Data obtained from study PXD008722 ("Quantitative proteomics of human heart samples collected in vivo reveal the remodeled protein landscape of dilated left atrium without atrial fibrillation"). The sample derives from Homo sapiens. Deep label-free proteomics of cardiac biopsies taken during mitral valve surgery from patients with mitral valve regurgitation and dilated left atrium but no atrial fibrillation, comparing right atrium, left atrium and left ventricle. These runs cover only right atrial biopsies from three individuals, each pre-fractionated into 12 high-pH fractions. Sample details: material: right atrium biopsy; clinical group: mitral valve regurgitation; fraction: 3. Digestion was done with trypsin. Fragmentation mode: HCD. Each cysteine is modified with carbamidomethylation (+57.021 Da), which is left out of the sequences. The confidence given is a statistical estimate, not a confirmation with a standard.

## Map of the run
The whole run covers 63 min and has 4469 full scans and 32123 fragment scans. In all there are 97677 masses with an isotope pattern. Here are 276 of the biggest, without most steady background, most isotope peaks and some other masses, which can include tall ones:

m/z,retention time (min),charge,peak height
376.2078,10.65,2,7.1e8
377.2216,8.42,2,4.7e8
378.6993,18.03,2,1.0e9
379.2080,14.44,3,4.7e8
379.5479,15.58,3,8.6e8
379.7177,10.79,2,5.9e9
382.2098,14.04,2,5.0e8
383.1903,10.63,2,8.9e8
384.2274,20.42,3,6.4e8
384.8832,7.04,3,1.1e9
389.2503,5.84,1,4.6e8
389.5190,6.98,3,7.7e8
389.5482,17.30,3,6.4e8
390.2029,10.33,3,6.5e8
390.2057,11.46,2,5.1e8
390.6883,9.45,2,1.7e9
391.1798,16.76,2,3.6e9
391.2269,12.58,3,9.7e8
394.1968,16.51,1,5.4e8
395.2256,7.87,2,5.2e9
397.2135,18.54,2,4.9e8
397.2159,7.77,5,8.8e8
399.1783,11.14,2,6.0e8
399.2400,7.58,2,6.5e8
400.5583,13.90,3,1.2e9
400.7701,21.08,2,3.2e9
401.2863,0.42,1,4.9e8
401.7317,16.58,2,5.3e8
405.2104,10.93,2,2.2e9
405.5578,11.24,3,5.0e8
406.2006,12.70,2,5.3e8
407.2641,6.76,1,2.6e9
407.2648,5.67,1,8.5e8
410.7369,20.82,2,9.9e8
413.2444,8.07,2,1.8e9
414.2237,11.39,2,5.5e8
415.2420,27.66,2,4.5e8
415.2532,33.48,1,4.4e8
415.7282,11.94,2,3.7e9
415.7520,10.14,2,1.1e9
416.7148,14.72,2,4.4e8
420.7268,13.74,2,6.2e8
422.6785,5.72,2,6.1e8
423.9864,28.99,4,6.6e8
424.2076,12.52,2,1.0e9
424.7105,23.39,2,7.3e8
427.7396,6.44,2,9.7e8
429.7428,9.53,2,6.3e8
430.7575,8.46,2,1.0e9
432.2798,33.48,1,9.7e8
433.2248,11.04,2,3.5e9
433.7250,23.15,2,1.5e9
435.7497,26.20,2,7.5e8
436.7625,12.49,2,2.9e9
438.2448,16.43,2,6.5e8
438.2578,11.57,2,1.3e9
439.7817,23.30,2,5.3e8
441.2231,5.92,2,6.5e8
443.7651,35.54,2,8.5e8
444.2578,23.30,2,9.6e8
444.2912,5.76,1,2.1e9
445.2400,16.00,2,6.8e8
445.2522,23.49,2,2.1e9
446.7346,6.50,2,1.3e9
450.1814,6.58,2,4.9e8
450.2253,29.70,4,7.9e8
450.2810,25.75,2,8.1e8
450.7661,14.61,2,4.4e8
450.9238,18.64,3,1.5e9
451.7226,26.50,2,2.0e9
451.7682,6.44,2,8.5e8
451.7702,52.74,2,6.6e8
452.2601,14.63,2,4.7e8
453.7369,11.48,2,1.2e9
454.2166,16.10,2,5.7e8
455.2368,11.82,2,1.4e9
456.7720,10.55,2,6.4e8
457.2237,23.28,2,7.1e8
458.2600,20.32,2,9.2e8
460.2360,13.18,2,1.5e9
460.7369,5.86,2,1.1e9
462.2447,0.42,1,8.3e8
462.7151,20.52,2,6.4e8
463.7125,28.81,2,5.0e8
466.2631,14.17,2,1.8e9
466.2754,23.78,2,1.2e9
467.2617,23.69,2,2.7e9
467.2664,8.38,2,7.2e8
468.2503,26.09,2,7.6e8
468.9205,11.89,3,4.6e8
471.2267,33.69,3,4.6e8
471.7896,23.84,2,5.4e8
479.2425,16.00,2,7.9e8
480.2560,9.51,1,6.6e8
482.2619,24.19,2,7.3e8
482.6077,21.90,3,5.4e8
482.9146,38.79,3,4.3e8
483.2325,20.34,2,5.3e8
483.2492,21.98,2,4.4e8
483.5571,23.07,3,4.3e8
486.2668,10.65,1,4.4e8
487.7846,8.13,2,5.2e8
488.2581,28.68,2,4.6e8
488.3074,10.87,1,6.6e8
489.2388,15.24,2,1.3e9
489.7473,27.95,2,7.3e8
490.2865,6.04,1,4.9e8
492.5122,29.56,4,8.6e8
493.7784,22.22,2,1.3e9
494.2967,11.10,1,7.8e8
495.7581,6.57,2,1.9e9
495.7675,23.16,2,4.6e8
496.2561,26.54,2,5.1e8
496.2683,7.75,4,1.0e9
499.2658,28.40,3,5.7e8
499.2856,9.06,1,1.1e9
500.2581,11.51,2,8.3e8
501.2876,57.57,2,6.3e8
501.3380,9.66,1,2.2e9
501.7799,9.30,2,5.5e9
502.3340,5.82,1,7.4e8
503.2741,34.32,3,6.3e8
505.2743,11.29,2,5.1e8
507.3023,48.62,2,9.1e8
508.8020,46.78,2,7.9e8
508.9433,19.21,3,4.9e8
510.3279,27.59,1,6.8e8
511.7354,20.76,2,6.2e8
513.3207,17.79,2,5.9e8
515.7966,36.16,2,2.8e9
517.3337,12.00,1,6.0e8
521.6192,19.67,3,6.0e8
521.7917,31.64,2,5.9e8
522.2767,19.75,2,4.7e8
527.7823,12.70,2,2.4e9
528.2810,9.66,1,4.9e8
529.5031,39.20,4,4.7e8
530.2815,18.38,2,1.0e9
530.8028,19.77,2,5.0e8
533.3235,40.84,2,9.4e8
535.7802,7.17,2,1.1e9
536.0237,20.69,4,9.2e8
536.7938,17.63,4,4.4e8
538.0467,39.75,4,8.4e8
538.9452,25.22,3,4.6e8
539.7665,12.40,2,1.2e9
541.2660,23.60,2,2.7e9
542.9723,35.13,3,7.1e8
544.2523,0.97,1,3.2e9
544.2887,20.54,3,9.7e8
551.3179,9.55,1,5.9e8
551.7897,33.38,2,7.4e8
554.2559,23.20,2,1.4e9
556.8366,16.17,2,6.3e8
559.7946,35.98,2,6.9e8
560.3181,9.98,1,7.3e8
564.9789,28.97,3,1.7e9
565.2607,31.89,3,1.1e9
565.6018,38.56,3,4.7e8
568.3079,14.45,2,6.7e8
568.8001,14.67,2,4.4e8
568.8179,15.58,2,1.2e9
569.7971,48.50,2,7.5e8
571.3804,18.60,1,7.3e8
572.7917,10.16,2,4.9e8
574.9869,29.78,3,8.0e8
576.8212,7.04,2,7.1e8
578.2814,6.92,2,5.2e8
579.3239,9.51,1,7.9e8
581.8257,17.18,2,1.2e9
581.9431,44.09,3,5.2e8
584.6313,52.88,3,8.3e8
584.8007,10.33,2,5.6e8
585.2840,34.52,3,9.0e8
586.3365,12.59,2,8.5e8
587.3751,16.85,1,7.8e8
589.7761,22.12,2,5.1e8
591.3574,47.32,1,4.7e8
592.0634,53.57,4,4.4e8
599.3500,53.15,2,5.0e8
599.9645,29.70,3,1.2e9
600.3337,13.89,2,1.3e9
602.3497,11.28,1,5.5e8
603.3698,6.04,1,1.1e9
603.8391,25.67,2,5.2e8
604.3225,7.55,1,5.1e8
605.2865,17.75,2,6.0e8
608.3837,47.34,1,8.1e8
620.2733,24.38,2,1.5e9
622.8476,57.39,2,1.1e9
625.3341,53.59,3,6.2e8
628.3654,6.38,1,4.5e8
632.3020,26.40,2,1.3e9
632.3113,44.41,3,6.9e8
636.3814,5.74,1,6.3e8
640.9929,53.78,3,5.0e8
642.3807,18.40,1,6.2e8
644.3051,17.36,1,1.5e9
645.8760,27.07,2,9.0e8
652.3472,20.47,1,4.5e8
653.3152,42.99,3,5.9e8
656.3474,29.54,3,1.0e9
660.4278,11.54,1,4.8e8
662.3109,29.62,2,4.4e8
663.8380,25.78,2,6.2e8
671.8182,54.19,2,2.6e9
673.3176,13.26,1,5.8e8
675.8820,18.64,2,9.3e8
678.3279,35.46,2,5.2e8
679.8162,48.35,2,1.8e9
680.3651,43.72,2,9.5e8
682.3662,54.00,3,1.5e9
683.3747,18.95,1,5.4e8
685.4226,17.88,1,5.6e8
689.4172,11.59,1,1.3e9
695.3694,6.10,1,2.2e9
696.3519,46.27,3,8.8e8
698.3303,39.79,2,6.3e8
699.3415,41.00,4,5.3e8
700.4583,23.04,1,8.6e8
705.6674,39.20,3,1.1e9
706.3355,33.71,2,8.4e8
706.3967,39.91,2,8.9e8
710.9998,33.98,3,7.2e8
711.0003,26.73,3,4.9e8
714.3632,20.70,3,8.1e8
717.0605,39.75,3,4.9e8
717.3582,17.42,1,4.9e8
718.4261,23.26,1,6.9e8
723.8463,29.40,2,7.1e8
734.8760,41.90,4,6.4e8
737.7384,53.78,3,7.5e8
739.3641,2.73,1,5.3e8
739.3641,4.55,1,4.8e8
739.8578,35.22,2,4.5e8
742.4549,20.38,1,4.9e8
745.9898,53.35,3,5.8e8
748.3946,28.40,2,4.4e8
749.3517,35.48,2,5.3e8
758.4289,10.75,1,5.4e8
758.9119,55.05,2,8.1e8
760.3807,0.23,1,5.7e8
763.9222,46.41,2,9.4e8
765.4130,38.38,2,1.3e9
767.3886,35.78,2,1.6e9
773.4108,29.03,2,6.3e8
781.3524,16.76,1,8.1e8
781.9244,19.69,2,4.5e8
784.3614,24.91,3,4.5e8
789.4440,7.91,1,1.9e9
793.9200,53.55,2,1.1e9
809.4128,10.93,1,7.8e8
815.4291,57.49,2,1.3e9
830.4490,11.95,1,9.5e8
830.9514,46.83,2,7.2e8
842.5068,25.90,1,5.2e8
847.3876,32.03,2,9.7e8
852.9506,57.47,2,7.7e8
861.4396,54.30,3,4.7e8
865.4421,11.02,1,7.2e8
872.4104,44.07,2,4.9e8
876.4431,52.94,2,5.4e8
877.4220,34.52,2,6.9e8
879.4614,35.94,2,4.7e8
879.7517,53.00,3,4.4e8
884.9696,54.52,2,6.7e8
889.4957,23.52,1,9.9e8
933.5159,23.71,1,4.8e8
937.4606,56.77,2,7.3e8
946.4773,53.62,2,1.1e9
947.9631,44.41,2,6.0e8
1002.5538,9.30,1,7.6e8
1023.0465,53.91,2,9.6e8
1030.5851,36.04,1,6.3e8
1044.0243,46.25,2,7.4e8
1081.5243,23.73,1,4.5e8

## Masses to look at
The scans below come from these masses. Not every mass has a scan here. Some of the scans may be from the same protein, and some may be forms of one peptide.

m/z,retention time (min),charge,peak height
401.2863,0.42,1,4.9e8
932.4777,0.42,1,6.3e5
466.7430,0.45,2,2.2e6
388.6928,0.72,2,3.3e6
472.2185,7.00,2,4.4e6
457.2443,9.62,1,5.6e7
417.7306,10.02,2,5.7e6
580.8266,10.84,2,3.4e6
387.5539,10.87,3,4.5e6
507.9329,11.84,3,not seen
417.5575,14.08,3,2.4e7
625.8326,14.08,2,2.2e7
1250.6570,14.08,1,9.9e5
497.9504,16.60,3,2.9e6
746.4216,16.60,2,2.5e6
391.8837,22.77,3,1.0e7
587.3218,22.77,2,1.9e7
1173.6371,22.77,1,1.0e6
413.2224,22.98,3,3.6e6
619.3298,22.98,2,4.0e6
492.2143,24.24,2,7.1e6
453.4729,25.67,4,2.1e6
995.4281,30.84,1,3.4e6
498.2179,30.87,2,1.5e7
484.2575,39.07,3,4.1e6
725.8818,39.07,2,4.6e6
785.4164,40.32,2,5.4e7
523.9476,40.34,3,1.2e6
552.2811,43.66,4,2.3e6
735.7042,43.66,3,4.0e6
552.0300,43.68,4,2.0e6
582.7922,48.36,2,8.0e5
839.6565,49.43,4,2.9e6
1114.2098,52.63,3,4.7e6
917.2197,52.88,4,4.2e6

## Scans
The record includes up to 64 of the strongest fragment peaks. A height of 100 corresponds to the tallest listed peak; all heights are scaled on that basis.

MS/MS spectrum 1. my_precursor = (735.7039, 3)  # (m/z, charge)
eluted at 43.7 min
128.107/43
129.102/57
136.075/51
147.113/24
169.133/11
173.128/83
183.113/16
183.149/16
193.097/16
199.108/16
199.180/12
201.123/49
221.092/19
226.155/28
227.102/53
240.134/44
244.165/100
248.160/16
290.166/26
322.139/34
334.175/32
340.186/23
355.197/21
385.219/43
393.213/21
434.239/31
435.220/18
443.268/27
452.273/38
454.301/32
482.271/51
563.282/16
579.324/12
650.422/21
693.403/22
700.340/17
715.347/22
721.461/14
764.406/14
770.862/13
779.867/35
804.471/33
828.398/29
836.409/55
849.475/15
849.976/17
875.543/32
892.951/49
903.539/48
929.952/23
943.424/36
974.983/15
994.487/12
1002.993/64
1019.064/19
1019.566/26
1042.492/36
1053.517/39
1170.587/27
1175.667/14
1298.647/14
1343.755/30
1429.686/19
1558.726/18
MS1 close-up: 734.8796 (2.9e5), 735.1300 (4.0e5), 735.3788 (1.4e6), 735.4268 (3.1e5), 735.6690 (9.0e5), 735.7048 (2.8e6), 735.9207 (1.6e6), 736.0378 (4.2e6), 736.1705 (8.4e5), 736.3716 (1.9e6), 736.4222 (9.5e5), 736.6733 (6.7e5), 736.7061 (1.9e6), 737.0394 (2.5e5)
Best match: VTGYLIEMQKVDQHEWTK (0.99)
Protein: Titin (TTN, Q8WZ42)
Fragment annotation: 129.102 y1-H2O; 136.075 Imm-Y; 147.113 y1; 173.128 a2; 183.113 b2-H2O; 193.097 internal GY-CO; 201.123 b2; 221.092 internal GY; 240.134 b3-H2O; 248.160 y2; 322.139 internal TGY; 334.175 internal GYL; 434.239 y3; 435.220 internal TGYL; 563.282 y4; 700.340 y5; 715.347 y11++; 770.862 y12-H2O++; 779.867 y12++; 828.398 y6; 836.409 y13++; 892.951 y14++; 943.424 y7; 994.487 y16-NH3++; 1002.993 y16++; 1042.492 y8; 1053.517 y17++; 1170.587 y9; 1298.647 y10; 1429.686 y11; 1558.726 y12
Apparently also in the isolation window: RVEPPPKVPELPEKPAPEEVAPVPIPK, charge 4, m/z 735.67; its peaks: 244.165 y2; 385.219 b3; 454.301 y4; 482.271 b4; 579.324 b5; 650.422 y6; 721.461 y7; 804.471 b7; 903.539 b8; 1175.667 y11; 1343.755 y13

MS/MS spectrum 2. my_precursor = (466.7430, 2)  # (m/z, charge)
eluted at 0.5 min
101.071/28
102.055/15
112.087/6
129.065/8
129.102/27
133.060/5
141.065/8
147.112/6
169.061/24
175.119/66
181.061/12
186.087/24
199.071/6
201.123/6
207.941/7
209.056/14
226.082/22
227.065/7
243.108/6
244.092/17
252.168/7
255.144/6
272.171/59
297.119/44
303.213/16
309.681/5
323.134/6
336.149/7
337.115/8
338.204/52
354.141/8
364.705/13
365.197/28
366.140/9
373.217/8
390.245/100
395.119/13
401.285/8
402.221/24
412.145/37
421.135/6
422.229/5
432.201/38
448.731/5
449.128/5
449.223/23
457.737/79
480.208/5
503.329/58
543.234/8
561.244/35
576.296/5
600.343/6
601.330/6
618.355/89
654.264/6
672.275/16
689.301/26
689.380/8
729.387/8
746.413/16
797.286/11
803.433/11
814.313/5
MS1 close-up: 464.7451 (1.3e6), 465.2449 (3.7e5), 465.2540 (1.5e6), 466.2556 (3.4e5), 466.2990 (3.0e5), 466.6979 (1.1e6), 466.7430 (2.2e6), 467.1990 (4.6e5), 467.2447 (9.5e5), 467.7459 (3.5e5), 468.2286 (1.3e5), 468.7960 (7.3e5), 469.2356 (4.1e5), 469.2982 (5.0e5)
Best match: EGQDISKR (0.99)
Protein: Titin (TTN, Q8WZ42)
Fragment annotation: 101.071 Imm-Q; 102.055 a1; 112.087 Imm-R-NH3; 169.061 b2-H2O; 175.119 y1; 186.087 internal GQ; 201.123 internal IS; 244.092 internal QD; 252.168 y4++; 297.119 b3-H2O; 303.213 y2; 309.681 y5++; 364.705 y6-H2O++; 365.197 y6-NH3++; 373.217 y3-NH3; 390.245 y3; 402.221 y7++; 412.145 b4-H2O; 457.737 precursor-H2O++; 503.329 y4; 543.234 b5; 600.343 y5-H2O; 601.330 y5-NH3; 618.355 y5; 729.387 y6-NH3; 746.413 y6; 803.433 y7

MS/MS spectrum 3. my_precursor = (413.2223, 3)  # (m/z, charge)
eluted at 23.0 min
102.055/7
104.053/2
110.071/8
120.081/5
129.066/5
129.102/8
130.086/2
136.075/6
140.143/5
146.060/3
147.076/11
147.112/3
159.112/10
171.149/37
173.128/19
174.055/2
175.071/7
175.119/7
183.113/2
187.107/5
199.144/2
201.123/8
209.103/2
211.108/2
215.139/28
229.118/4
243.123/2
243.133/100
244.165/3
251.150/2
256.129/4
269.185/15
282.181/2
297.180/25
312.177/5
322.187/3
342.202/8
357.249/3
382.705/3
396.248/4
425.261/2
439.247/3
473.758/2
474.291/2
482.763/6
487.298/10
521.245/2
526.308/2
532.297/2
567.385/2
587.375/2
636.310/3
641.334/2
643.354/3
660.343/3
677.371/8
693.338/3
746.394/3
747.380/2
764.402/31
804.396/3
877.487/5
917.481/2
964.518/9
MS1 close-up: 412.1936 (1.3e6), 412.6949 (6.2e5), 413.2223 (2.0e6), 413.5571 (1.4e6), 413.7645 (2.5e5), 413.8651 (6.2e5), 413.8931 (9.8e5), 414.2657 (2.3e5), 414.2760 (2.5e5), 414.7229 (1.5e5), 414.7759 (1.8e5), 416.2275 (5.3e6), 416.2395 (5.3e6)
Best match: SSVSLSW(kyn)SRPK (0.90)
Protein: Titin (TTN, Q8WZ42)
Fragment annotation: 129.102 y1-H2O; 130.086 y1-NH3; 147.076 a2; 147.112 y1; 175.071 b2; 244.165 y2; 256.129 b3-H2O; 382.705 y6++; 439.247 y7++; 473.758 y8-H2O++; 482.763 y8++; 487.298 y4; 521.245 internal SW(kyn)SR; 532.297 y9++; 660.343 y5-NH3; 677.371 y5; 746.394 y6-H2O; 747.380 y6-NH3; 764.402 y6; 877.487 y7; 964.518 y8

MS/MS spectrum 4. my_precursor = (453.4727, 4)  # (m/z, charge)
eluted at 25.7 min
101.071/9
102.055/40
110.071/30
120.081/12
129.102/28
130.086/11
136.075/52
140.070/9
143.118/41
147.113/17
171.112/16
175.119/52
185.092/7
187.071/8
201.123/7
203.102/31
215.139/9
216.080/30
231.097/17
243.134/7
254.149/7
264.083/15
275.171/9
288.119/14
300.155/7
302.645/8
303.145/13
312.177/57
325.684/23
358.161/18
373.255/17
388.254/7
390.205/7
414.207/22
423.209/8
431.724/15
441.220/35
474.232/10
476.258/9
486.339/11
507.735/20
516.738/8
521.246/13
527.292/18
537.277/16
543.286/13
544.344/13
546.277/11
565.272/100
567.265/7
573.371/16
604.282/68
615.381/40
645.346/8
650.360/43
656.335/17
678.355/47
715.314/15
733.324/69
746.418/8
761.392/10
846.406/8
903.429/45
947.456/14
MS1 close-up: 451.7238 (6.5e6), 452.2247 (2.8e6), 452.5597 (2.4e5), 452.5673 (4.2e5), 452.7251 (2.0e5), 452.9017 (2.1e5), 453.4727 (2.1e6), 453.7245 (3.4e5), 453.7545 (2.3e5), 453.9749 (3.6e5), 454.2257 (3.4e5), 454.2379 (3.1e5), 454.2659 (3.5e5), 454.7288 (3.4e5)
Best match: YRSTGLTEGLEYEHR (0.99)
Protein: Titin (TTN, Q8WZ42)
Fragment annotation: 102.055 Imm-E; 110.071 Imm-H; 136.075 Imm-Y; 143.118 internal GL-CO; 171.112 internal GL; 175.119 y1; 187.071 internal EG; 203.102 internal TE-CO; 215.139 internal LT; 231.097 internal TE; 243.134 internal LE; 288.119 internal TEG; 300.155 internal EGL; 302.645 y4++; 303.145 b2-NH3; 312.177 y2; 358.161 y5-H2O++; 390.205 b7++; 423.209 y3-H2O; 441.220 y3; 474.232 b9-H2O++; 507.735 y8-H2O++; 516.738 y8++; 537.277 a5; 565.272 b5; 567.265 y9++; 604.282 y4; 650.360 a6; 678.355 b6; 715.314 y5-H2O; 733.324 y5; 761.392 b7-H2O; 846.406 y6; 903.429 y7; 947.456 b9-H2O

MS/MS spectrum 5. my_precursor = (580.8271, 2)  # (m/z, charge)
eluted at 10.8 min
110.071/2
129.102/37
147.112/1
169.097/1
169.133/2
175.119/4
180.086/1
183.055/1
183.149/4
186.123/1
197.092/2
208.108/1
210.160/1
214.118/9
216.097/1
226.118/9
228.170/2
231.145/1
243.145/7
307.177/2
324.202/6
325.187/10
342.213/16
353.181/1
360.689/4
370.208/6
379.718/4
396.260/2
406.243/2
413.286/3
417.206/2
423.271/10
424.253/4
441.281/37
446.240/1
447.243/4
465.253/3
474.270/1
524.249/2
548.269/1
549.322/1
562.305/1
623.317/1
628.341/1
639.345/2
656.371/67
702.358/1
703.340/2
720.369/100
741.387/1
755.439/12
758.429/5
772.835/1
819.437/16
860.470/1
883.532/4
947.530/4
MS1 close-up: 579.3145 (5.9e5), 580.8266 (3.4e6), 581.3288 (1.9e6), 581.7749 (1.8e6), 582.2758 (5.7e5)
Best match: VNKVPVTM(ox)TR (0.99)
Protein: Titin (TTN, Q8WZ42)
Fragment annotation: 175.119 y1; 186.123 a2; 197.092 b2-NH3; 214.118 b2; 228.170 internal KV; 243.145 internal NK; 324.202 b3-H2O; 325.187 b3-NH3; 342.213 b3; 360.689 y6++; 413.286 a4; 423.271 b4-H2O; 424.253 b4-NH3; 441.281 b4; 474.270 y8++; 524.249 y4; 623.317 y5; 656.371 y6-CH4SO; 702.358 y6-H2O; 703.340 y6-NH3; 720.369 y6; 755.439 y7-CH4SO; 819.437 y7; 883.532 y8-CH4SO; 947.530 y8

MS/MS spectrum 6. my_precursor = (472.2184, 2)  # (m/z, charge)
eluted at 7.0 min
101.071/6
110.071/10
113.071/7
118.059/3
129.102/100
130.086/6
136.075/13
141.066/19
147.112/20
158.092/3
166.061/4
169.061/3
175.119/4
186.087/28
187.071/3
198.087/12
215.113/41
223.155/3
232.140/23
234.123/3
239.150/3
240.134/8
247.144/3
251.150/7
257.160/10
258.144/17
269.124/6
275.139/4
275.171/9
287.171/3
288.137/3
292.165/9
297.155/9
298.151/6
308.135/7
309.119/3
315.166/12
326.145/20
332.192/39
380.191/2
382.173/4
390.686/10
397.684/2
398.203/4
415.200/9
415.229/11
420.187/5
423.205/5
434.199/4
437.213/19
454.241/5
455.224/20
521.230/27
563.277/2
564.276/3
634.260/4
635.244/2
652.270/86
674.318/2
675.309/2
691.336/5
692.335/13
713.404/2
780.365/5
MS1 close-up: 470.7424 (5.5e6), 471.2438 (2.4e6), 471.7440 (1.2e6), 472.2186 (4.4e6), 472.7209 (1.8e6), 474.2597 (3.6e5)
Best match: YKMSSDGR (0.99)
Protein: Titin (TTN, Q8WZ42)
Fragment annotation: 136.075 Imm-Y; 158.092 y1-NH3; 175.119 y1; 215.113 y2-NH3; 232.140 y2; 275.139 b2-NH3; 292.165 b2; 382.173 y7-NH3++; 390.686 y7++; 423.205 b3; 434.199 y4; 521.230 y5; 634.260 y6-H2O; 635.244 y6-NH3; 652.270 y6; 780.365 y7

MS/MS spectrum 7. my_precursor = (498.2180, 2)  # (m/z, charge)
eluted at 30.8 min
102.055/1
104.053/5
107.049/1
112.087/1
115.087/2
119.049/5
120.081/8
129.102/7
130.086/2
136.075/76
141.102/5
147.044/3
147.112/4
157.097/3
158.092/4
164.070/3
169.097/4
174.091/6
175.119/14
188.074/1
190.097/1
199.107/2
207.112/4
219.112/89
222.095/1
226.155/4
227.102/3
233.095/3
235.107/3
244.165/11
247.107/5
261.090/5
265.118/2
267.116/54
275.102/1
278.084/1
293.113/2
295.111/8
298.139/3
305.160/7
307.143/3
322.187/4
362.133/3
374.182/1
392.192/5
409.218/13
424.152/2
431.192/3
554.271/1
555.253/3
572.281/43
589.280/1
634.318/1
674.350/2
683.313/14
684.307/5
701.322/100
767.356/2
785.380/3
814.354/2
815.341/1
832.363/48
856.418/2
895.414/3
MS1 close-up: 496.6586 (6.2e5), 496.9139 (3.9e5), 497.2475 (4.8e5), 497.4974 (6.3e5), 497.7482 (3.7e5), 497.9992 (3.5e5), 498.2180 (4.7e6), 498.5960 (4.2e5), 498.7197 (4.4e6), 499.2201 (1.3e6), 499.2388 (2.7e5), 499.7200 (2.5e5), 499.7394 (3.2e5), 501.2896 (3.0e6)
Best match: YMEYSFR (0.99)
Protein: Titin (TTN, Q8WZ42)
Fragment annotation: 102.055 Imm-E; 104.053 Imm-M; 112.087 Imm-R-NH3; 120.081 Imm-F; 136.075 Imm-Y; 158.092 y1-NH3; 175.119 y1; 207.112 internal SF-CO; 233.095 internal ME-CO; 235.107 internal SF; 261.090 internal ME; 265.118 internal EY-CO; 267.116 a2; 275.102 internal EY-H2O; 293.113 internal EY; 295.111 b2; 305.160 y2-NH3; 322.187 y2; 392.192 y3-NH3; 409.218 y3; 424.152 b3; 554.271 y4-H2O; 555.253 y4-NH3; 572.281 y4; 683.313 y5-H2O; 701.322 y5; 814.354 y6-H2O; 815.341 y6-NH3; 832.363 y6

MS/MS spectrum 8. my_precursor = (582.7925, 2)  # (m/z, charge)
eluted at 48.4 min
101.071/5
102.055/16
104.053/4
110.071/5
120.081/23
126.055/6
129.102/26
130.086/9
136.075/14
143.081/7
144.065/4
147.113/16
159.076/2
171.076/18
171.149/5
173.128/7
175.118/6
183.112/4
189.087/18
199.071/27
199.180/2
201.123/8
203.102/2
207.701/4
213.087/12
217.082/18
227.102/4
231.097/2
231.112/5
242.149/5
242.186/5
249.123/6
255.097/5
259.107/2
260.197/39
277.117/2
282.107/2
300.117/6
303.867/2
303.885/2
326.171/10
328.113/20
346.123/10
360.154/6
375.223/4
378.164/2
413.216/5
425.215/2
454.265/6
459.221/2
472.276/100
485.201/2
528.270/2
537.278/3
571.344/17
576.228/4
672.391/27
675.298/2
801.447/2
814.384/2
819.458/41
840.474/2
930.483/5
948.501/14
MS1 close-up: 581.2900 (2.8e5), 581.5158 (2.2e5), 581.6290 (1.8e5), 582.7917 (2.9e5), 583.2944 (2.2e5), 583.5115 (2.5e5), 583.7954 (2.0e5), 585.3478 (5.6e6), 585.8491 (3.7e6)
Best match: N(deam)TEFTVPDLK (0.98)
Protein: Titin (TTN, Q8WZ42)
Fragment annotation: 102.055 Imm-E; 120.081 Imm-F; 129.102 y1-H2O; 130.086 y1-NH3; 147.113 y1; 173.128 internal TV-CO; 183.112 internal TV-H2O; 189.087 a2; 199.071 b2-H2O; 201.123 internal TV; 203.102 internal TE-CO; 213.087 internal PD; 217.082 b2; 231.097 internal TE; 231.112 internal FT-H2O; 242.186 y2-H2O; 249.123 internal FT; 259.107 internal EF-H2O; 260.197 y2; 277.117 internal EF; 326.171 internal PDL; 328.113 b3-H2O; 346.123 b3; 360.154 internal TEF-H2O; 375.223 y3; 378.164 internal TEF; 454.265 y4-H2O; 472.276 y4; 571.344 y5; 576.228 b5-H2O; 672.391 y6; 675.298 b6-H2O; 801.447 y7-H2O; 819.458 y7; 930.483 y8-H2O; 948.501 y8

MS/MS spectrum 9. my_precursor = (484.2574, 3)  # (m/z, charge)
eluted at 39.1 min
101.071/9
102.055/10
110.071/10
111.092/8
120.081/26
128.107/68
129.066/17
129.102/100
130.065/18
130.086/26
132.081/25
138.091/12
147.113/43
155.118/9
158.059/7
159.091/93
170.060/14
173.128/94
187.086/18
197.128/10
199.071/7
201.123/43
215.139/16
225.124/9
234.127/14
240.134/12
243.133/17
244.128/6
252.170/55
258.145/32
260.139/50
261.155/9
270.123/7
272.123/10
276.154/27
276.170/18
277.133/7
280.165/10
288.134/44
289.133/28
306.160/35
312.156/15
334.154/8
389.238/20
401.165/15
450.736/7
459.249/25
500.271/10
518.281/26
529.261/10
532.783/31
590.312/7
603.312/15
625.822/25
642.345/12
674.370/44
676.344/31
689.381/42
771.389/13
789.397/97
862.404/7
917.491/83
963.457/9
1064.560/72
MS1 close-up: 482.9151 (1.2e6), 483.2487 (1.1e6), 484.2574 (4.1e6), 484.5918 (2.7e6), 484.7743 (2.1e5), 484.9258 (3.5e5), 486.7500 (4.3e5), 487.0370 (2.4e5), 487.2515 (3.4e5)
Best match: VTWFKDGVEIEK (0.99)
Protein: Titin (TTN, Q8WZ42)
Fragment annotation: 102.055 Imm-E; 120.081 Imm-F; 129.102 y1-H2O; 130.086 y1-NH3; 147.113 y1; 159.091 Imm-W; 173.128 a2; 201.123 b2; 215.139 internal EI-CO; 225.124 internal EI-H2O; 243.133 internal EI; 244.128 internal KD; 258.145 y2-H2O; 260.139 internal TW-CO; 270.123 internal TW-H2O; 272.123 internal DGV; 276.154 y2; 276.170 internal FK; 288.134 internal TW; 306.160 internal WF-CO; 334.154 internal WF; 389.238 y3; 401.165 internal DGVE; 450.736 y8-NH3++; 459.249 y8++; 500.271 y4-H2O; 518.281 y4; 532.783 y9++; 625.822 y10++; 674.370 y6; 676.344 y11++; 771.389 y7-H2O; 789.397 y7; 917.491 y8; 1064.560 y9

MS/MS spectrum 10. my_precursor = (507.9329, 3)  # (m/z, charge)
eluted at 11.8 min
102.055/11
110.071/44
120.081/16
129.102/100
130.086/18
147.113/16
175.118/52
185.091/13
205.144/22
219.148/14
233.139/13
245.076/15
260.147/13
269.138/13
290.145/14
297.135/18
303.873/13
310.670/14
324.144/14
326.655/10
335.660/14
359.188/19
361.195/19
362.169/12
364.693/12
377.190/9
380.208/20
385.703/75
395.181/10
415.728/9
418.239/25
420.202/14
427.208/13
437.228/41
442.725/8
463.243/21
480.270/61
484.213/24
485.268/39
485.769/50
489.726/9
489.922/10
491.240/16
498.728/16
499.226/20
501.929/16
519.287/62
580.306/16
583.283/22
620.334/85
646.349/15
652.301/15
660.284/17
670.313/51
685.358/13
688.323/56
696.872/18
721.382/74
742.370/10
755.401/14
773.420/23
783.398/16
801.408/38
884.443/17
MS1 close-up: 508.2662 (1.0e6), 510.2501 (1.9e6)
Best match: ETDRVSITTTKDR (0.99)
Protein: Titin (TTN, Q8WZ42)
Fragment annotation: 102.055 a1; 175.118 y1; 260.147 y4++; 290.145 y2; 310.670 y5++; 335.660 b6-H2O++; 361.195 y6++; 418.239 y3; 442.725 b8-H2O++; 484.213 b4-H2O; 501.929 precursor-H2O+++; 519.287 y4; 583.283 b5-H2O; 620.334 y5; 646.349 y11++; 670.313 b6-H2O; 688.323 b6; 696.872 y12++; 721.382 y6; 783.398 b7-H2O; 801.408 b7; 884.443 b8-H2O

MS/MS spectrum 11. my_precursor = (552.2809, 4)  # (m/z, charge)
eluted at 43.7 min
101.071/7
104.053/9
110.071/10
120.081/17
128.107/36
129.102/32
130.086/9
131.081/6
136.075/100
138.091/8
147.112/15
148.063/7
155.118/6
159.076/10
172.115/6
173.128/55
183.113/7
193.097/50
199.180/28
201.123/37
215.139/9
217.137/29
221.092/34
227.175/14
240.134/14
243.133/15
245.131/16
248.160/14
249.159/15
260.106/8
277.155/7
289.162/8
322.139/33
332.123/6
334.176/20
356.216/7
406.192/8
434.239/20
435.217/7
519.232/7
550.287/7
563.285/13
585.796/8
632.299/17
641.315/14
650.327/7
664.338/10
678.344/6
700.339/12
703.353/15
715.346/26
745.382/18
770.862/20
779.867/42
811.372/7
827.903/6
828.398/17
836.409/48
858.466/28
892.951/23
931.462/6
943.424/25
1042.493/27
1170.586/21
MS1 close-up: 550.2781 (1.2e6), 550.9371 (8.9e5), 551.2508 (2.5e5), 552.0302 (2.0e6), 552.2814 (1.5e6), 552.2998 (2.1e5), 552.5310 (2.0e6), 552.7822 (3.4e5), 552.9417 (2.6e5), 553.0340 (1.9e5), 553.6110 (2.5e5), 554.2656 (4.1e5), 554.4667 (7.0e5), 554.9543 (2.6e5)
Best match: VTGYLIEMQKVDQHEWTK picked at isotope +1 (0.99)
Protein: Titin (TTN, Q8WZ42)
Fragment annotation: 101.071 Imm-Q; 104.053 Imm-M; 110.071 Imm-H; 129.102 y1-H2O; 130.086 y1-NH3; 131.081 internal TG-CO; 136.075 Imm-Y; 147.112 y1; 159.076 internal TG; 173.128 a2; 183.113 b2-H2O; 193.097 internal GY-CO; 199.180 internal LI-CO; 201.123 b2; 215.139 internal IE-CO; 221.092 internal GY; 227.175 internal LI; 240.134 b3-H2O; 243.133 internal IE; 248.160 y2; 249.159 internal YL-CO; 260.106 internal MQ; 277.155 internal YL; 322.139 internal TGY; 334.176 internal GYL; 356.216 internal LIE; 406.192 y6-NH3++; 434.239 y3; 563.285 y4; 585.796 y9++; 641.315 y10-NH3++; 700.339 y5; 715.346 y11++; 770.862 y12-H2O++; 779.867 y12++; 811.372 y6-NH3; 827.903 y13-NH3++; 828.398 y6; 836.409 y13++; 892.951 y14++; 943.424 y7; 1042.493 y8; 1170.586 y9

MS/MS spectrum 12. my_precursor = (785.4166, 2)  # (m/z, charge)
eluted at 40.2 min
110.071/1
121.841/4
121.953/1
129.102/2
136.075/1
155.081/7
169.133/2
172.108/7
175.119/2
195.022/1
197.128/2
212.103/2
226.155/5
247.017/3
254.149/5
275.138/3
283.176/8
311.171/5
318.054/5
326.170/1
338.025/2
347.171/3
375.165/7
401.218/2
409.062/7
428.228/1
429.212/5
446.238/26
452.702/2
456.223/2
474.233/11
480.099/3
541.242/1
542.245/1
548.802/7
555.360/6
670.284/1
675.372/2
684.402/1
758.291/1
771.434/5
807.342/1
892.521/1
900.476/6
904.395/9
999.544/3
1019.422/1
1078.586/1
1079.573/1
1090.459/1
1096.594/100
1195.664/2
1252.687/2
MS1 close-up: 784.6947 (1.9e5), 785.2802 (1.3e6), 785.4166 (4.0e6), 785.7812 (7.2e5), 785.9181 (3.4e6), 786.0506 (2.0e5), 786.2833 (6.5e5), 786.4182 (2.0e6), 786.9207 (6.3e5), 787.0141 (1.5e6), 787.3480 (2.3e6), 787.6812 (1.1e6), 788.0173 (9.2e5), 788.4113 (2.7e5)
Best match: YGPGVPVESEPIVAR (0.99)
Protein: Titin (TTN, Q8WZ42)
Fragment annotation: 136.075 Imm-Y; 155.081 internal GP; 169.133 internal VP-CO; 175.119 y1; 197.128 internal VP; 212.103 internal GPG; 254.149 internal PGV; 311.171 internal GPGV; 326.170 internal PVE; 347.171 a4; 375.165 b4; 446.238 a5; 456.223 b5-H2O; 474.233 b5; 542.245 internal PVESE; 548.802 y10++; 555.360 y5; 675.372 y13++; 684.402 y6; 771.434 y7; 900.476 y8; 999.544 y9; 1078.586 y10-H2O; 1079.573 y10-NH3; 1096.594 y10; 1195.664 y11; 1252.687 y12

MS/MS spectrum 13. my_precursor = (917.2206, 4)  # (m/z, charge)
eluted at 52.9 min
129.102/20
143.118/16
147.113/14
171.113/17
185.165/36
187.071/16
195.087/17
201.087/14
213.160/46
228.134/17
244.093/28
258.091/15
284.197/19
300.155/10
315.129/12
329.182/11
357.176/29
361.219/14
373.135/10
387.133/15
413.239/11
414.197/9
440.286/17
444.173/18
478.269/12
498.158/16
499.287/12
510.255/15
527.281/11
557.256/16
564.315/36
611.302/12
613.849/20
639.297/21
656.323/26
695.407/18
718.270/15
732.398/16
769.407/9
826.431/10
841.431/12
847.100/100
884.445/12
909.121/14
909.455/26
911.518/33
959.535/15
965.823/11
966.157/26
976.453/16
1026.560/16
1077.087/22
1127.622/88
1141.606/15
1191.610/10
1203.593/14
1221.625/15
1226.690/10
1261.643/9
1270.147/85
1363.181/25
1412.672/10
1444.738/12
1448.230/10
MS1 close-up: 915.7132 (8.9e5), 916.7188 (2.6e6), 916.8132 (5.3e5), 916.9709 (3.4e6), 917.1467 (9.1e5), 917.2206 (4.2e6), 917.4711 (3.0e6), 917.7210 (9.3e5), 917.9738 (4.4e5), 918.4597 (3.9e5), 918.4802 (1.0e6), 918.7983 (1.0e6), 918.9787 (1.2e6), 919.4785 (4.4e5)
Best match: VLAENEIGIGEPCETTEPVKAAEVPAPIRDLSMK picked at isotope +2 (0.99)
Protein: Titin (TTN, Q8WZ42)
Fragment annotation: 129.102 y1-H2O; 143.118 internal IG-CO; 147.113 y1; 171.113 internal IG; 185.165 a2; 187.071 internal GE; 201.087 internal AE; 213.160 b2; 228.134 internal GIG; 244.093 internal EN; 258.091 internal PC; 284.197 b3; 300.155 internal EIG; 315.129 internal AEN; 357.176 internal NEI; 373.135 internal ENE; 387.133 internal EPC; 413.239 b4; 414.197 internal NEIG; 444.173 internal AENE; 478.269 y4; 499.287 a5; 510.255 b5-NH3; 527.281 b5; 564.315 y10++; 613.849 y11++; 639.297 b6-NH3; 656.323 b6; 718.270 internal PCETTE; 769.407 b7; 826.431 b8; 847.100 y23+++; 909.121 y25+++; 909.455 y25+++ iso1; 911.518 y17++; 959.535 y8; 965.823 y27+++; 966.157 y27+++ iso1; 1026.560 y19++; 1077.087 y20++; 1127.622 y10; 1141.606 y21++; 1221.625 y22++; 1226.690 y11; 1261.643 y23-NH3++; 1270.147 y23++; 1363.181 y25++; 1448.230 y27++

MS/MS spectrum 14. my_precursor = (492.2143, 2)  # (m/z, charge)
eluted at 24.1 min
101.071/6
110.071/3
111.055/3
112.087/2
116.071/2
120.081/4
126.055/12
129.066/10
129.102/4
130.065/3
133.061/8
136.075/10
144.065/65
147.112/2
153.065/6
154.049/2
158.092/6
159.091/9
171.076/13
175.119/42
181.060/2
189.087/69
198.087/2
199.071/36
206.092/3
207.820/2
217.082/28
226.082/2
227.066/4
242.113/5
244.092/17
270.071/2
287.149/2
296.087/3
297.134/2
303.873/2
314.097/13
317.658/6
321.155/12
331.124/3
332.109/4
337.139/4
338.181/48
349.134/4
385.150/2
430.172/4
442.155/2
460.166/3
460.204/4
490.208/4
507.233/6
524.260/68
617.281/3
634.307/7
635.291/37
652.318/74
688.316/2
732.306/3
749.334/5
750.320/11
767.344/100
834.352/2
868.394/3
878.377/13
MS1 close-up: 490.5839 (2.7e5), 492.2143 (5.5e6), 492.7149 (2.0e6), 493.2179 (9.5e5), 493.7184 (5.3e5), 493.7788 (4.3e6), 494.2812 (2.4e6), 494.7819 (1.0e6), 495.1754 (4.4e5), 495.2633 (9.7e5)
Best match: DTDQWYR (0.99)
Protein: Titin (TTN, Q8WZ42)
Fragment annotation: 101.071 Imm-Q; 112.087 Imm-R-NH3; 136.075 Imm-Y; 158.092 y1-NH3; 159.091 Imm-W; 175.119 y1; 189.087 a2; 199.071 b2-H2O; 217.082 b2; 244.092 internal DQ; 314.097 b3-H2O; 321.155 y2-NH3; 332.109 b3; 338.181 y2; 430.172 internal DQW; 442.155 b4-H2O; 460.166 b4; 507.233 y3-NH3; 524.260 y3; 634.307 y4-H2O; 635.291 y4-NH3; 652.318 y4; 749.334 y5-H2O; 750.320 y5-NH3; 767.344 y5; 868.394 y6

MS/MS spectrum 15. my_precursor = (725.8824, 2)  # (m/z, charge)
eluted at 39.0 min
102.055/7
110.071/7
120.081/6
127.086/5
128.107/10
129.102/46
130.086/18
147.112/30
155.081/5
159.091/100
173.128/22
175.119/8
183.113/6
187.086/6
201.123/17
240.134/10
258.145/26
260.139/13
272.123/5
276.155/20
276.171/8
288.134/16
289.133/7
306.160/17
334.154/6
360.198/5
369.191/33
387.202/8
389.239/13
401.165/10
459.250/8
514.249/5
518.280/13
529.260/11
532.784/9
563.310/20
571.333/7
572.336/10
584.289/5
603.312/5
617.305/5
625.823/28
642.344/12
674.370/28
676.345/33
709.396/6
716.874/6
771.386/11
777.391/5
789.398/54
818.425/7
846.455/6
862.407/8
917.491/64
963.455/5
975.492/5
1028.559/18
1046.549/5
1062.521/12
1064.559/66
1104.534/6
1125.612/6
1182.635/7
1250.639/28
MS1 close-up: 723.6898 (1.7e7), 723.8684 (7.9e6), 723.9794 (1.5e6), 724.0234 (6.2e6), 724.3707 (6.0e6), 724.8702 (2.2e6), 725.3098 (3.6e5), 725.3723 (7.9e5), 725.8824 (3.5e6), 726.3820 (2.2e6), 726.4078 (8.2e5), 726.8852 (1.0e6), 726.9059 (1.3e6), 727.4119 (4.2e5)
The same neutral mass as scan 9, at another charge and at about the same time. The peaks in common include that scan's y6, y7, y8, y8++, y9, y9++, y10++ and y11++.
Best match: VTWFKDGVEIEK (0.99)
Protein: Titin (TTN, Q8WZ42)
Fragment annotation: 102.055 Imm-E; 120.081 Imm-F; 129.102 y1-H2O; 130.086 y1-NH3; 147.112 y1; 159.091 Imm-W; 173.128 a2; 183.113 b2-H2O; 201.123 b2; 258.145 y2-H2O; 260.139 internal TW-CO; 272.123 internal DGV; 276.155 y2; 276.171 internal FK; 288.134 internal TW; 306.160 internal WF-CO; 334.154 internal WF; 369.191 b3-H2O; 387.202 b3; 389.239 y3; 401.165 internal DGVE; 459.250 y8++; 518.280 y4; 532.784 y9++; 617.305 y10-NH3++; 625.823 y10++; 674.370 y6; 676.345 y11++; 716.874 precursor-H2O++; 771.386 y7-H2O; 777.391 b6; 789.398 y7; 917.491 y8; 1046.549 y9-H2O; 1062.521 b9; 1064.559 y9; 1250.639 y10
Apparently also in the isolation window: IGVGPPLDSTPTVAK, charge 2, m/z 726.41; its peaks: 818.425 y8; 1028.559 y10; 1125.612 y11; 1182.635 y12

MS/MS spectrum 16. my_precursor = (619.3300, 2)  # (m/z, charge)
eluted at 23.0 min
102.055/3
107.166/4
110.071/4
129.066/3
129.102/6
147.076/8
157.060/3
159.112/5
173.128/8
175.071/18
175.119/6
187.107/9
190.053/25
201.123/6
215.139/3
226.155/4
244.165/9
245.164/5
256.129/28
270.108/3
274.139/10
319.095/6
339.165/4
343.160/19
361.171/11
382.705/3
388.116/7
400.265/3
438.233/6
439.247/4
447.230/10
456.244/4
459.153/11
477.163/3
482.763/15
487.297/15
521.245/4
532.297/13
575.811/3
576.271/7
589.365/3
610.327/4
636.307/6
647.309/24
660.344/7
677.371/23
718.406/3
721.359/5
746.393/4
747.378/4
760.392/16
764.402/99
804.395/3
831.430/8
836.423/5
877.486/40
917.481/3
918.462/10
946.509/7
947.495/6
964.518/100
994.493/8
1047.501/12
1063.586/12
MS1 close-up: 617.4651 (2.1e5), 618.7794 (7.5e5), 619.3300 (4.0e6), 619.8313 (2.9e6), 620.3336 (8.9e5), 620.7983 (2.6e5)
The same neutral mass as scan 3, at another charge and at about the same time. Shared peaks include scan 3's y5, y6, y6++, y7, y7++, y8, y8++ and y9++.
Best match: SSVSLSW(kyn)SRPK (0.90)
Protein: Titin (TTN, Q8WZ42)
Fragment annotation: 129.102 y1-H2O; 147.076 a2; 157.060 b2-H2O; 159.112 internal SV-CO; 173.128 internal SL-CO; 175.071 b2; 187.107 internal SV; 201.123 internal SL; 226.155 y2-H2O; 244.165 y2; 256.129 b3-H2O; 274.139 b3; 343.160 b4-H2O; 361.171 b4; 382.705 y6++; 400.265 y3; 439.247 y7++; 456.244 b5-H2O; 482.763 y8++; 487.297 y4; 521.245 internal SW(kyn)SR; 532.297 y9++; 575.811 y10++; 610.327 precursor-H2O++; 660.344 y5-NH3; 677.371 y5; 746.393 y6-H2O; 747.378 y6-NH3; 764.402 y6; 877.486 y7; 946.509 y8-H2O; 947.495 y8-NH3; 964.518 y8; 994.493 b9; 1063.586 y9

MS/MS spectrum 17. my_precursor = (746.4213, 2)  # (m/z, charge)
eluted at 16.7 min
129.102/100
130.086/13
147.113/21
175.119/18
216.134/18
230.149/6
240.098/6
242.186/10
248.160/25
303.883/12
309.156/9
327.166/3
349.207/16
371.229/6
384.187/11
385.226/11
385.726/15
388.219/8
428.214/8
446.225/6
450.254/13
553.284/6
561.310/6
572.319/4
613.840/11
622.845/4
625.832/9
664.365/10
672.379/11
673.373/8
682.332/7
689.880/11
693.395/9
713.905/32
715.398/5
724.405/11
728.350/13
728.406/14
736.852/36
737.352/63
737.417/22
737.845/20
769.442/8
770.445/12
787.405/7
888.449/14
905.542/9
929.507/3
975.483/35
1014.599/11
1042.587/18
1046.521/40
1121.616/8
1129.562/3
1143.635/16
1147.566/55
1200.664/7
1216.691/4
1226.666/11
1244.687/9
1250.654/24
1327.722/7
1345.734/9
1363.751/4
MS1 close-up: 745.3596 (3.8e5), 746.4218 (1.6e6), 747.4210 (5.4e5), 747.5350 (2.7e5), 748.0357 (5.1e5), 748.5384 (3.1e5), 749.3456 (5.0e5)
Best match: LKETDRVSITTTK (0.99)
Protein: Titin (TTN, Q8WZ42)
Fragment annotation: 129.102 y1-H2O; 130.086 y1-NH3; 147.113 y1; 230.149 y2-H2O; 242.186 b2; 248.160 y2; 349.207 y3; 371.229 b3; 450.254 y4; 561.310 y10++; 572.319 b10++; 613.840 b11-H2O++; 622.845 b11++; 625.832 y11++; 664.365 b12-H2O++; 673.373 b12++; 689.880 y12++; 737.417 precursor-H2O++; 905.542 y8; 929.507 b8; 1014.599 a9; 1042.587 b9; 1121.616 y10; 1143.635 b10; 1216.691 a11; 1226.666 b11-H2O; 1244.687 b11; 1250.654 y11; 1327.722 b12-H2O; 1345.734 b12

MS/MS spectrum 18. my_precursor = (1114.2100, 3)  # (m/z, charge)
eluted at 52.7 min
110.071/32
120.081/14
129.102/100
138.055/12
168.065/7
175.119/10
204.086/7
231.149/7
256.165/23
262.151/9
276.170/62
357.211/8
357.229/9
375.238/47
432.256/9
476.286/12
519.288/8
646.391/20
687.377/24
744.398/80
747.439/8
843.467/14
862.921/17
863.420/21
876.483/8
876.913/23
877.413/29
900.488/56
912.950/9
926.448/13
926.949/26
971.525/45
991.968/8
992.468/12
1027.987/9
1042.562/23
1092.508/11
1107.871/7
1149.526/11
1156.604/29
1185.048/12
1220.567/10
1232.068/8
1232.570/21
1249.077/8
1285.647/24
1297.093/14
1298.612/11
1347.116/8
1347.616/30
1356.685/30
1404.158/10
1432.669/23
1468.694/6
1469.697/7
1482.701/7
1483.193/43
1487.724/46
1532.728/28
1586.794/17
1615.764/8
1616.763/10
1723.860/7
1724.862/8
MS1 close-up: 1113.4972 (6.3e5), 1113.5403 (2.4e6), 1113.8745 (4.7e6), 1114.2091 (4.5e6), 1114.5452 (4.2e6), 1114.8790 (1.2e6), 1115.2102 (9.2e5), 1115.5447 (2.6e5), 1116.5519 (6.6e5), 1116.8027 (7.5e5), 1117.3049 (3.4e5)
Best match: FKVTGLTEGN(deam)EYEFHVMAENAAGVGPASGISR picked at isotope +1 (0.90)
Protein: Titin (TTN, Q8WZ42)
Fragment annotation: 110.071 Imm-H; 120.081 Imm-F; 175.119 y1; 262.151 y2; 276.170 b2; 357.229 b3-H2O; 375.238 b3; 432.256 y4; 476.286 b4; 519.288 y5; 646.391 b6; 687.377 y7; 744.398 y8; 747.439 b7; 843.467 y9; 876.483 b8; 877.413 b15++; 900.488 y10; 926.949 b16++; 971.525 y11; 991.968 y20-NH3++; 992.468 b17++; 1027.987 b18++; 1042.562 y12; 1092.508 b19++; 1107.871 precursor-H2O+++; 1149.526 b20++; 1156.604 y13; 1185.048 b21++; 1220.567 b22++; 1232.570 y24++; 1249.077 b23++; 1285.647 y14; 1297.093 y25++; 1298.612 b24++; 1347.616 y26++; 1356.685 y15; 1404.158 y27++; 1432.669 y28++; 1469.697 b13; 1483.193 b29++; 1487.724 y16; 1532.728 y30++; 1586.794 y17; 1616.763 b14; 1723.860 y18; 1724.862 y18 iso1

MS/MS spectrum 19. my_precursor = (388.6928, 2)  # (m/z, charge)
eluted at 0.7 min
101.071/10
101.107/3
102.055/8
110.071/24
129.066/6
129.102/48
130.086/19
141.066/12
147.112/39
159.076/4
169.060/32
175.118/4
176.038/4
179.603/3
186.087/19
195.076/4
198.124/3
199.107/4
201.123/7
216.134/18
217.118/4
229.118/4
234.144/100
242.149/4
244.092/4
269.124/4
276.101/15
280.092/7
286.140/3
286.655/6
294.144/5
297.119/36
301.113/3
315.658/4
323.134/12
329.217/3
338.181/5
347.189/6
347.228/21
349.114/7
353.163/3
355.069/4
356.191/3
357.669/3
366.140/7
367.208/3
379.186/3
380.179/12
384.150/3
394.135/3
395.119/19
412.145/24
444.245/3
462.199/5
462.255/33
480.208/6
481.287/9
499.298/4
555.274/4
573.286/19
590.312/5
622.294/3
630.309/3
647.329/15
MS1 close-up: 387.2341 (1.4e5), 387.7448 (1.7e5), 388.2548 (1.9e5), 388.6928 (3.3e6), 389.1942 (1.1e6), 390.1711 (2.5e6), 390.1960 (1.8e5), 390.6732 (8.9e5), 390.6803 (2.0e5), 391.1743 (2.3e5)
Relative to scan 2, the neutral mass is about 156.10 Da lighter. Moved by the same mass: that scan's y2 to 147.112 (y1 here), y3 to 234.144 (y2 here), y4 to 347.228 (y3 here), y5 to 462.255 (y4 here), y6 to 590.312 (y5 here).
Best match: EGQDISK (0.99)
Protein: Titin (TTN, Q8WZ42)
Fragment annotation: 101.071 Imm-Q; 101.107 Imm-K; 102.055 a1; 129.102 y1-H2O; 130.086 y1-NH3; 147.112 y1; 159.076 a2; 169.060 b2-H2O; 186.087 internal GQ; 201.123 internal IS; 216.134 y2-H2O; 217.118 y2-NH3; 229.118 internal DI; 234.144 y2; 244.092 internal QD; 286.655 y5-H2O++; 297.119 b3-H2O; 301.113 internal GQD; 315.658 y6-NH3++; 329.217 y3-H2O; 347.228 y3; 380.179 precursor-NH3++; 412.145 b4-H2O; 444.245 y4-H2O; 462.255 y4; 573.286 y5-NH3; 590.312 y5; 630.309 y6-NH3; 647.329 y6

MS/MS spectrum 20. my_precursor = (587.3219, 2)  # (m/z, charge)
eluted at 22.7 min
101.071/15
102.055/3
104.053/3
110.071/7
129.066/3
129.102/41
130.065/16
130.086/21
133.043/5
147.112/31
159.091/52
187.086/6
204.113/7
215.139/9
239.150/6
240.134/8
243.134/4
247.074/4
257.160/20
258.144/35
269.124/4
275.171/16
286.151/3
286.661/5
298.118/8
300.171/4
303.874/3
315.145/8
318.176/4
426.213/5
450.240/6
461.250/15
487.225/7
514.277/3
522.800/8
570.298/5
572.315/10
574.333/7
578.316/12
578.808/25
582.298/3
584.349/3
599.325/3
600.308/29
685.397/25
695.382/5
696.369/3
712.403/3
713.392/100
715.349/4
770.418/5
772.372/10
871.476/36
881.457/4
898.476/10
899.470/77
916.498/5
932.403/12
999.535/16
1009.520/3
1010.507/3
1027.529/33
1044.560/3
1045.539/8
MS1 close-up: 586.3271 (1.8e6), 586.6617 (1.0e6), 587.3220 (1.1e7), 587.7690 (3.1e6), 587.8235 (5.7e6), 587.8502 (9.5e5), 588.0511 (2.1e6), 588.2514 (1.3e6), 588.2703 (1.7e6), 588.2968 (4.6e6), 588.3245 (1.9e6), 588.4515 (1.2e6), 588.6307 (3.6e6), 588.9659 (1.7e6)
Best match: ERNSILWQK (0.99)
Protein: Titin (TTN, Q8WZ42)
Fragment annotation: 101.071 Imm-Q; 102.055 a1; 129.102 y1-H2O; 130.086 y1-NH3; 147.112 y1; 159.091 Imm-W; 257.160 y2-H2O; 258.144 y2-NH3; 269.124 b2-NH3; 275.171 y2; 286.151 b2; 300.171 internal LW; 315.145 internal WQ; 450.240 b7++; 461.250 y3; 487.225 b4; 522.800 y8++; 572.315 a5; 574.333 y4; 578.316 precursor-H2O++; 578.808 precursor-NH3++; 582.298 b5-H2O; 600.308 b5; 685.397 a6; 695.382 b6-H2O; 696.369 b6-NH3; 713.392 b6; 871.476 a7; 881.457 b7-H2O; 899.470 b7; 999.535 a8; 1009.520 b8-H2O; 1010.507 b8-NH3; 1027.529 b8

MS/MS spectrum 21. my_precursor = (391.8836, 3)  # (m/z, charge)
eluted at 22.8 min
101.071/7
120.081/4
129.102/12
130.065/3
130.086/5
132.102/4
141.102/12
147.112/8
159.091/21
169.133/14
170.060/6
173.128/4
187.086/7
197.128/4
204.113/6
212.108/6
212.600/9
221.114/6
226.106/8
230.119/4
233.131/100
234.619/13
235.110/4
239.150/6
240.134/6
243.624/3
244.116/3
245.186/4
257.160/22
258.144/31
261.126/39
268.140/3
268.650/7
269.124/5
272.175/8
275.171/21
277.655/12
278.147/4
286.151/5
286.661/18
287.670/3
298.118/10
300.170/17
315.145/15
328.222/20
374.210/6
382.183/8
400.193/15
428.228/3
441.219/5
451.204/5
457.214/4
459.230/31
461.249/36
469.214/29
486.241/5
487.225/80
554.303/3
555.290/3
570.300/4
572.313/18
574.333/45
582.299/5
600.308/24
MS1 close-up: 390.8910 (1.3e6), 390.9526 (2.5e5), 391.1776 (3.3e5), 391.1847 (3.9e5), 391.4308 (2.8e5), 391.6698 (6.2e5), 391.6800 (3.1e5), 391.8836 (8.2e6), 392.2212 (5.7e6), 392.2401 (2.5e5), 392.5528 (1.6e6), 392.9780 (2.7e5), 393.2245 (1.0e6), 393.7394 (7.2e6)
The same neutral mass as scan 20, at another charge and at about the same time. Recurring here: that scan's b2, b4, b5, y1, y2, y3 and y4.
Best match: ERNSILWQK (0.99)
Protein: Titin (TTN, Q8WZ42)
Fragment annotation: 101.071 Imm-Q; 129.102 y1-H2O; 130.086 y1-NH3; 147.112 y1; 159.091 Imm-W; 235.110 b4-H2O++; 244.116 b4++; 257.160 y2-H2O; 258.144 y2-NH3; 268.140 b2-H2O; 269.124 b2-NH3; 272.175 internal LW-CO; 275.171 y2; 286.151 b2; 287.670 y4++; 300.170 internal LW; 315.145 internal WQ; 382.183 b3-H2O; 400.193 b3; 428.228 internal LWQ; 459.230 a4; 461.249 y3; 469.214 b4-H2O; 487.225 b4; 572.313 a5; 574.333 y4; 582.299 b5-H2O; 600.308 b5

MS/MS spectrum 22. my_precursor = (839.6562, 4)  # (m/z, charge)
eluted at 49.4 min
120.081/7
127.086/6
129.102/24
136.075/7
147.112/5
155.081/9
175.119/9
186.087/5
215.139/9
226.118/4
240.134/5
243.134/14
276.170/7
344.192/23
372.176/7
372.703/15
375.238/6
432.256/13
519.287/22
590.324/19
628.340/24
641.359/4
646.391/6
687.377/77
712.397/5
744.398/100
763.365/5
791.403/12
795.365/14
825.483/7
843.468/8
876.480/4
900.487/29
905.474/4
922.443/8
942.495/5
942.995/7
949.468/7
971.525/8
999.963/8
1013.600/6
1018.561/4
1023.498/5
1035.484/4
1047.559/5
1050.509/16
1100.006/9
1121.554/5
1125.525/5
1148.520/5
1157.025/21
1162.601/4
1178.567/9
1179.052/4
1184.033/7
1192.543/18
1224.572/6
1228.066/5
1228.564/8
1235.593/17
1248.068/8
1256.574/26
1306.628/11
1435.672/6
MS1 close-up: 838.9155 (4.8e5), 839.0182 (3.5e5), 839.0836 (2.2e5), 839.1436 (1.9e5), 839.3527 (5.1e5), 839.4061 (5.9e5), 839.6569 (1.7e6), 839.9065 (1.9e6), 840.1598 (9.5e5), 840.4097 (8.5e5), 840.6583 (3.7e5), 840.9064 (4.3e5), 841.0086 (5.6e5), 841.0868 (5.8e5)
Best match: FKVTGLTEGNEYEFHVM(ox)AENAAGVGPASGISR picked at isotope +1 (0.95)
Protein: Titin (TTN, Q8WZ42)
Fragment annotation: 120.081 Imm-F; 127.086 internal GP-CO; 136.075 Imm-Y; 155.081 internal GP; 175.119 y1; 186.087 internal NA; 215.139 internal LT; 226.118 internal GPA; 276.170 b2; 344.192 y7++; 372.703 y8++; 375.238 b3; 432.256 y4; 519.287 y5; 590.324 y6; 646.391 b6; 687.377 y7; 744.398 y8; 795.365 b21+++; 843.468 y9; 876.480 b8; 900.487 y10; 971.525 y11; 999.963 b17++; 1035.484 b18++; 1100.006 b19++; 1148.520 b20-NH3++; 1157.025 b20++; 1184.033 b21-NH3++; 1192.543 b21++; 1228.066 b22++; 1228.564 b22++ iso1; 1248.068 b23-NH3++; 1256.574 b23++

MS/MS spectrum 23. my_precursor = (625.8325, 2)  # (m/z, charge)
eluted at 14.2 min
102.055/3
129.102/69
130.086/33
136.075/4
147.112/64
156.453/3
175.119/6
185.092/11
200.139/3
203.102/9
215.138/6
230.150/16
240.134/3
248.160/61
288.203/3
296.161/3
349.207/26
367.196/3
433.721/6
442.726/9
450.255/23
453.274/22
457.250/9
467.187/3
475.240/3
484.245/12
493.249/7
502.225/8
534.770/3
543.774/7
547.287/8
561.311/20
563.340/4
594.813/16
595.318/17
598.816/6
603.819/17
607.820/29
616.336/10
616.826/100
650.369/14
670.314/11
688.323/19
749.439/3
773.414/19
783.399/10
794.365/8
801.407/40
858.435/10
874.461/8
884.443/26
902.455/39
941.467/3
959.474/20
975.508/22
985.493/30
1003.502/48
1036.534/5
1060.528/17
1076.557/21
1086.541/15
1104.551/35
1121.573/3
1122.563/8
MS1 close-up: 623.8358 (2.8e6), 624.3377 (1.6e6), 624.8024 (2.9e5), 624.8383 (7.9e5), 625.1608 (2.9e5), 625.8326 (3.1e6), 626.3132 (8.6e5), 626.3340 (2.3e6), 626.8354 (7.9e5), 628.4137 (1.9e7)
Against scan 17, this peptide measures about 241.18 Da lighter. Shared peaks include that scan's y1, y2, y3, y4 and y10++. Shifted by that mass: that scan's b8 to 688.323 (b6 here), b9 to 801.407 (b7 here), b10 to 902.455 (b8 here), b11 to 1003.502 (b9 here), b12 to 1104.551 (b10 here).
Best match: ETDRVSITTTK (0.99)
Protein: Titin (TTN, Q8WZ42)
Fragment annotation: 102.055 a1; 129.102 y1-H2O; 130.086 y1-NH3; 147.112 y1; 203.102 a2; 215.138 internal IT; 230.150 y2-H2O; 248.160 y2; 349.207 y3; 442.726 b8-H2O++; 450.255 y4; 453.274 y8++; 493.249 b9-H2O++; 502.225 b4; 543.774 b10-H2O++; 561.311 y10++; 563.340 y5; 616.826 precursor-H2O++; 650.369 y6; 670.314 b6-H2O; 688.323 b6; 749.439 y7; 773.414 a7; 783.399 b7-H2O; 801.407 b7; 874.461 a8; 884.443 b8-H2O; 902.455 b8; 975.508 a9; 985.493 b9-H2O; 1003.502 b9; 1076.557 a10; 1086.541 b10-H2O; 1104.551 b10

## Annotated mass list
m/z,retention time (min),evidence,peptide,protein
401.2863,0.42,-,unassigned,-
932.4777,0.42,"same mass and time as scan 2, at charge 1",EGQDISKR,TTN
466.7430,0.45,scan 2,EGQDISKR,TTN
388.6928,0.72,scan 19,EGQDISK,TTN
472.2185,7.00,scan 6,YKMSSDGR,TTN
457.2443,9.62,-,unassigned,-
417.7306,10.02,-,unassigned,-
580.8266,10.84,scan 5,VNKVPVTM(ox)TR,TTN
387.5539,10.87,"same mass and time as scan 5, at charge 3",VNKVPVTM(ox)TR,TTN
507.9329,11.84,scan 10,ETDRVSITTTKDR,TTN
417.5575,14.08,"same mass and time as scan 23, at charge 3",ETDRVSITTTK,TTN
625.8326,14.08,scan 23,ETDRVSITTTK,TTN
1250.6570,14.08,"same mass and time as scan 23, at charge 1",ETDRVSITTTK,TTN
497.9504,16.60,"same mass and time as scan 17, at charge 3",LKETDRVSITTTK,TTN
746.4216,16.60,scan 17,LKETDRVSITTTK,TTN
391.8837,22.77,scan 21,ERNSILWQK,TTN
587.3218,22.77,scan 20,ERNSILWQK,TTN
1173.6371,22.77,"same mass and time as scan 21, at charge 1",ERNSILWQK,TTN
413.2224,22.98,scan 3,SSVSLSW(kyn)SRPK,TTN
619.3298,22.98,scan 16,SSVSLSW(kyn)SRPK,TTN
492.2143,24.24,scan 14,DTDQWYR,TTN
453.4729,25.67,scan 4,YRSTGLTEGLEYEHR,TTN
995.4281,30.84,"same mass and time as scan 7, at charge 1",YMEYSFR,TTN
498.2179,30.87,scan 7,YMEYSFR,TTN
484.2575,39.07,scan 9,VTWFKDGVEIEK,TTN
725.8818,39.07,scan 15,VTWFKDGVEIEK,TTN
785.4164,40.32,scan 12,YGPGVPVESEPIVAR,TTN
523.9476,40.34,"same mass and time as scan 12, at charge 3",YGPGVPVESEPIVAR,TTN
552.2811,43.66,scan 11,VTGYLIEMQKVDQHEWTK picked at isotope +1,TTN
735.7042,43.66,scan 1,VTGYLIEMQKVDQHEWTK,TTN
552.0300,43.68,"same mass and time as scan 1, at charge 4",VTGYLIEMQKVDQHEWTK,TTN
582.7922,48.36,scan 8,N(deam)TEFTVPDLK,TTN
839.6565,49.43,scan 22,FKVTGLTEGNEYEFHVM(ox)AENAAGVGPASGISR picked at isotope +1,TTN
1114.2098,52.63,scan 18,FKVTGLTEGN(deam)EYEFHVMAENAAGVGPASGISR picked at isotope +1,TTN
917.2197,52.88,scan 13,VLAENEIGIGEPCETTEPVKAAEVPAPIRDLSMK picked at isotope +2,TTN

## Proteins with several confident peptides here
- Scans 1, 2, 3, 4, 5, 6, 7, 8, 9, 10, 11, 12, 13, 14, 15, 16, 17, 18, 19, 20, 21, 22 and 23: 18 peptides of Titin (TTN, Q8WZ42). These scans cover residues 28366-28399, 28724-28732, 28917-28928, 29139-29170, 29615-29629, 29735-29741, 30147-30161, 30311-30317, 30326-30335, 30908-30932, 30991-31008, 31100-31107, 31271-31281 and 31506-31513 of its 34350 residues.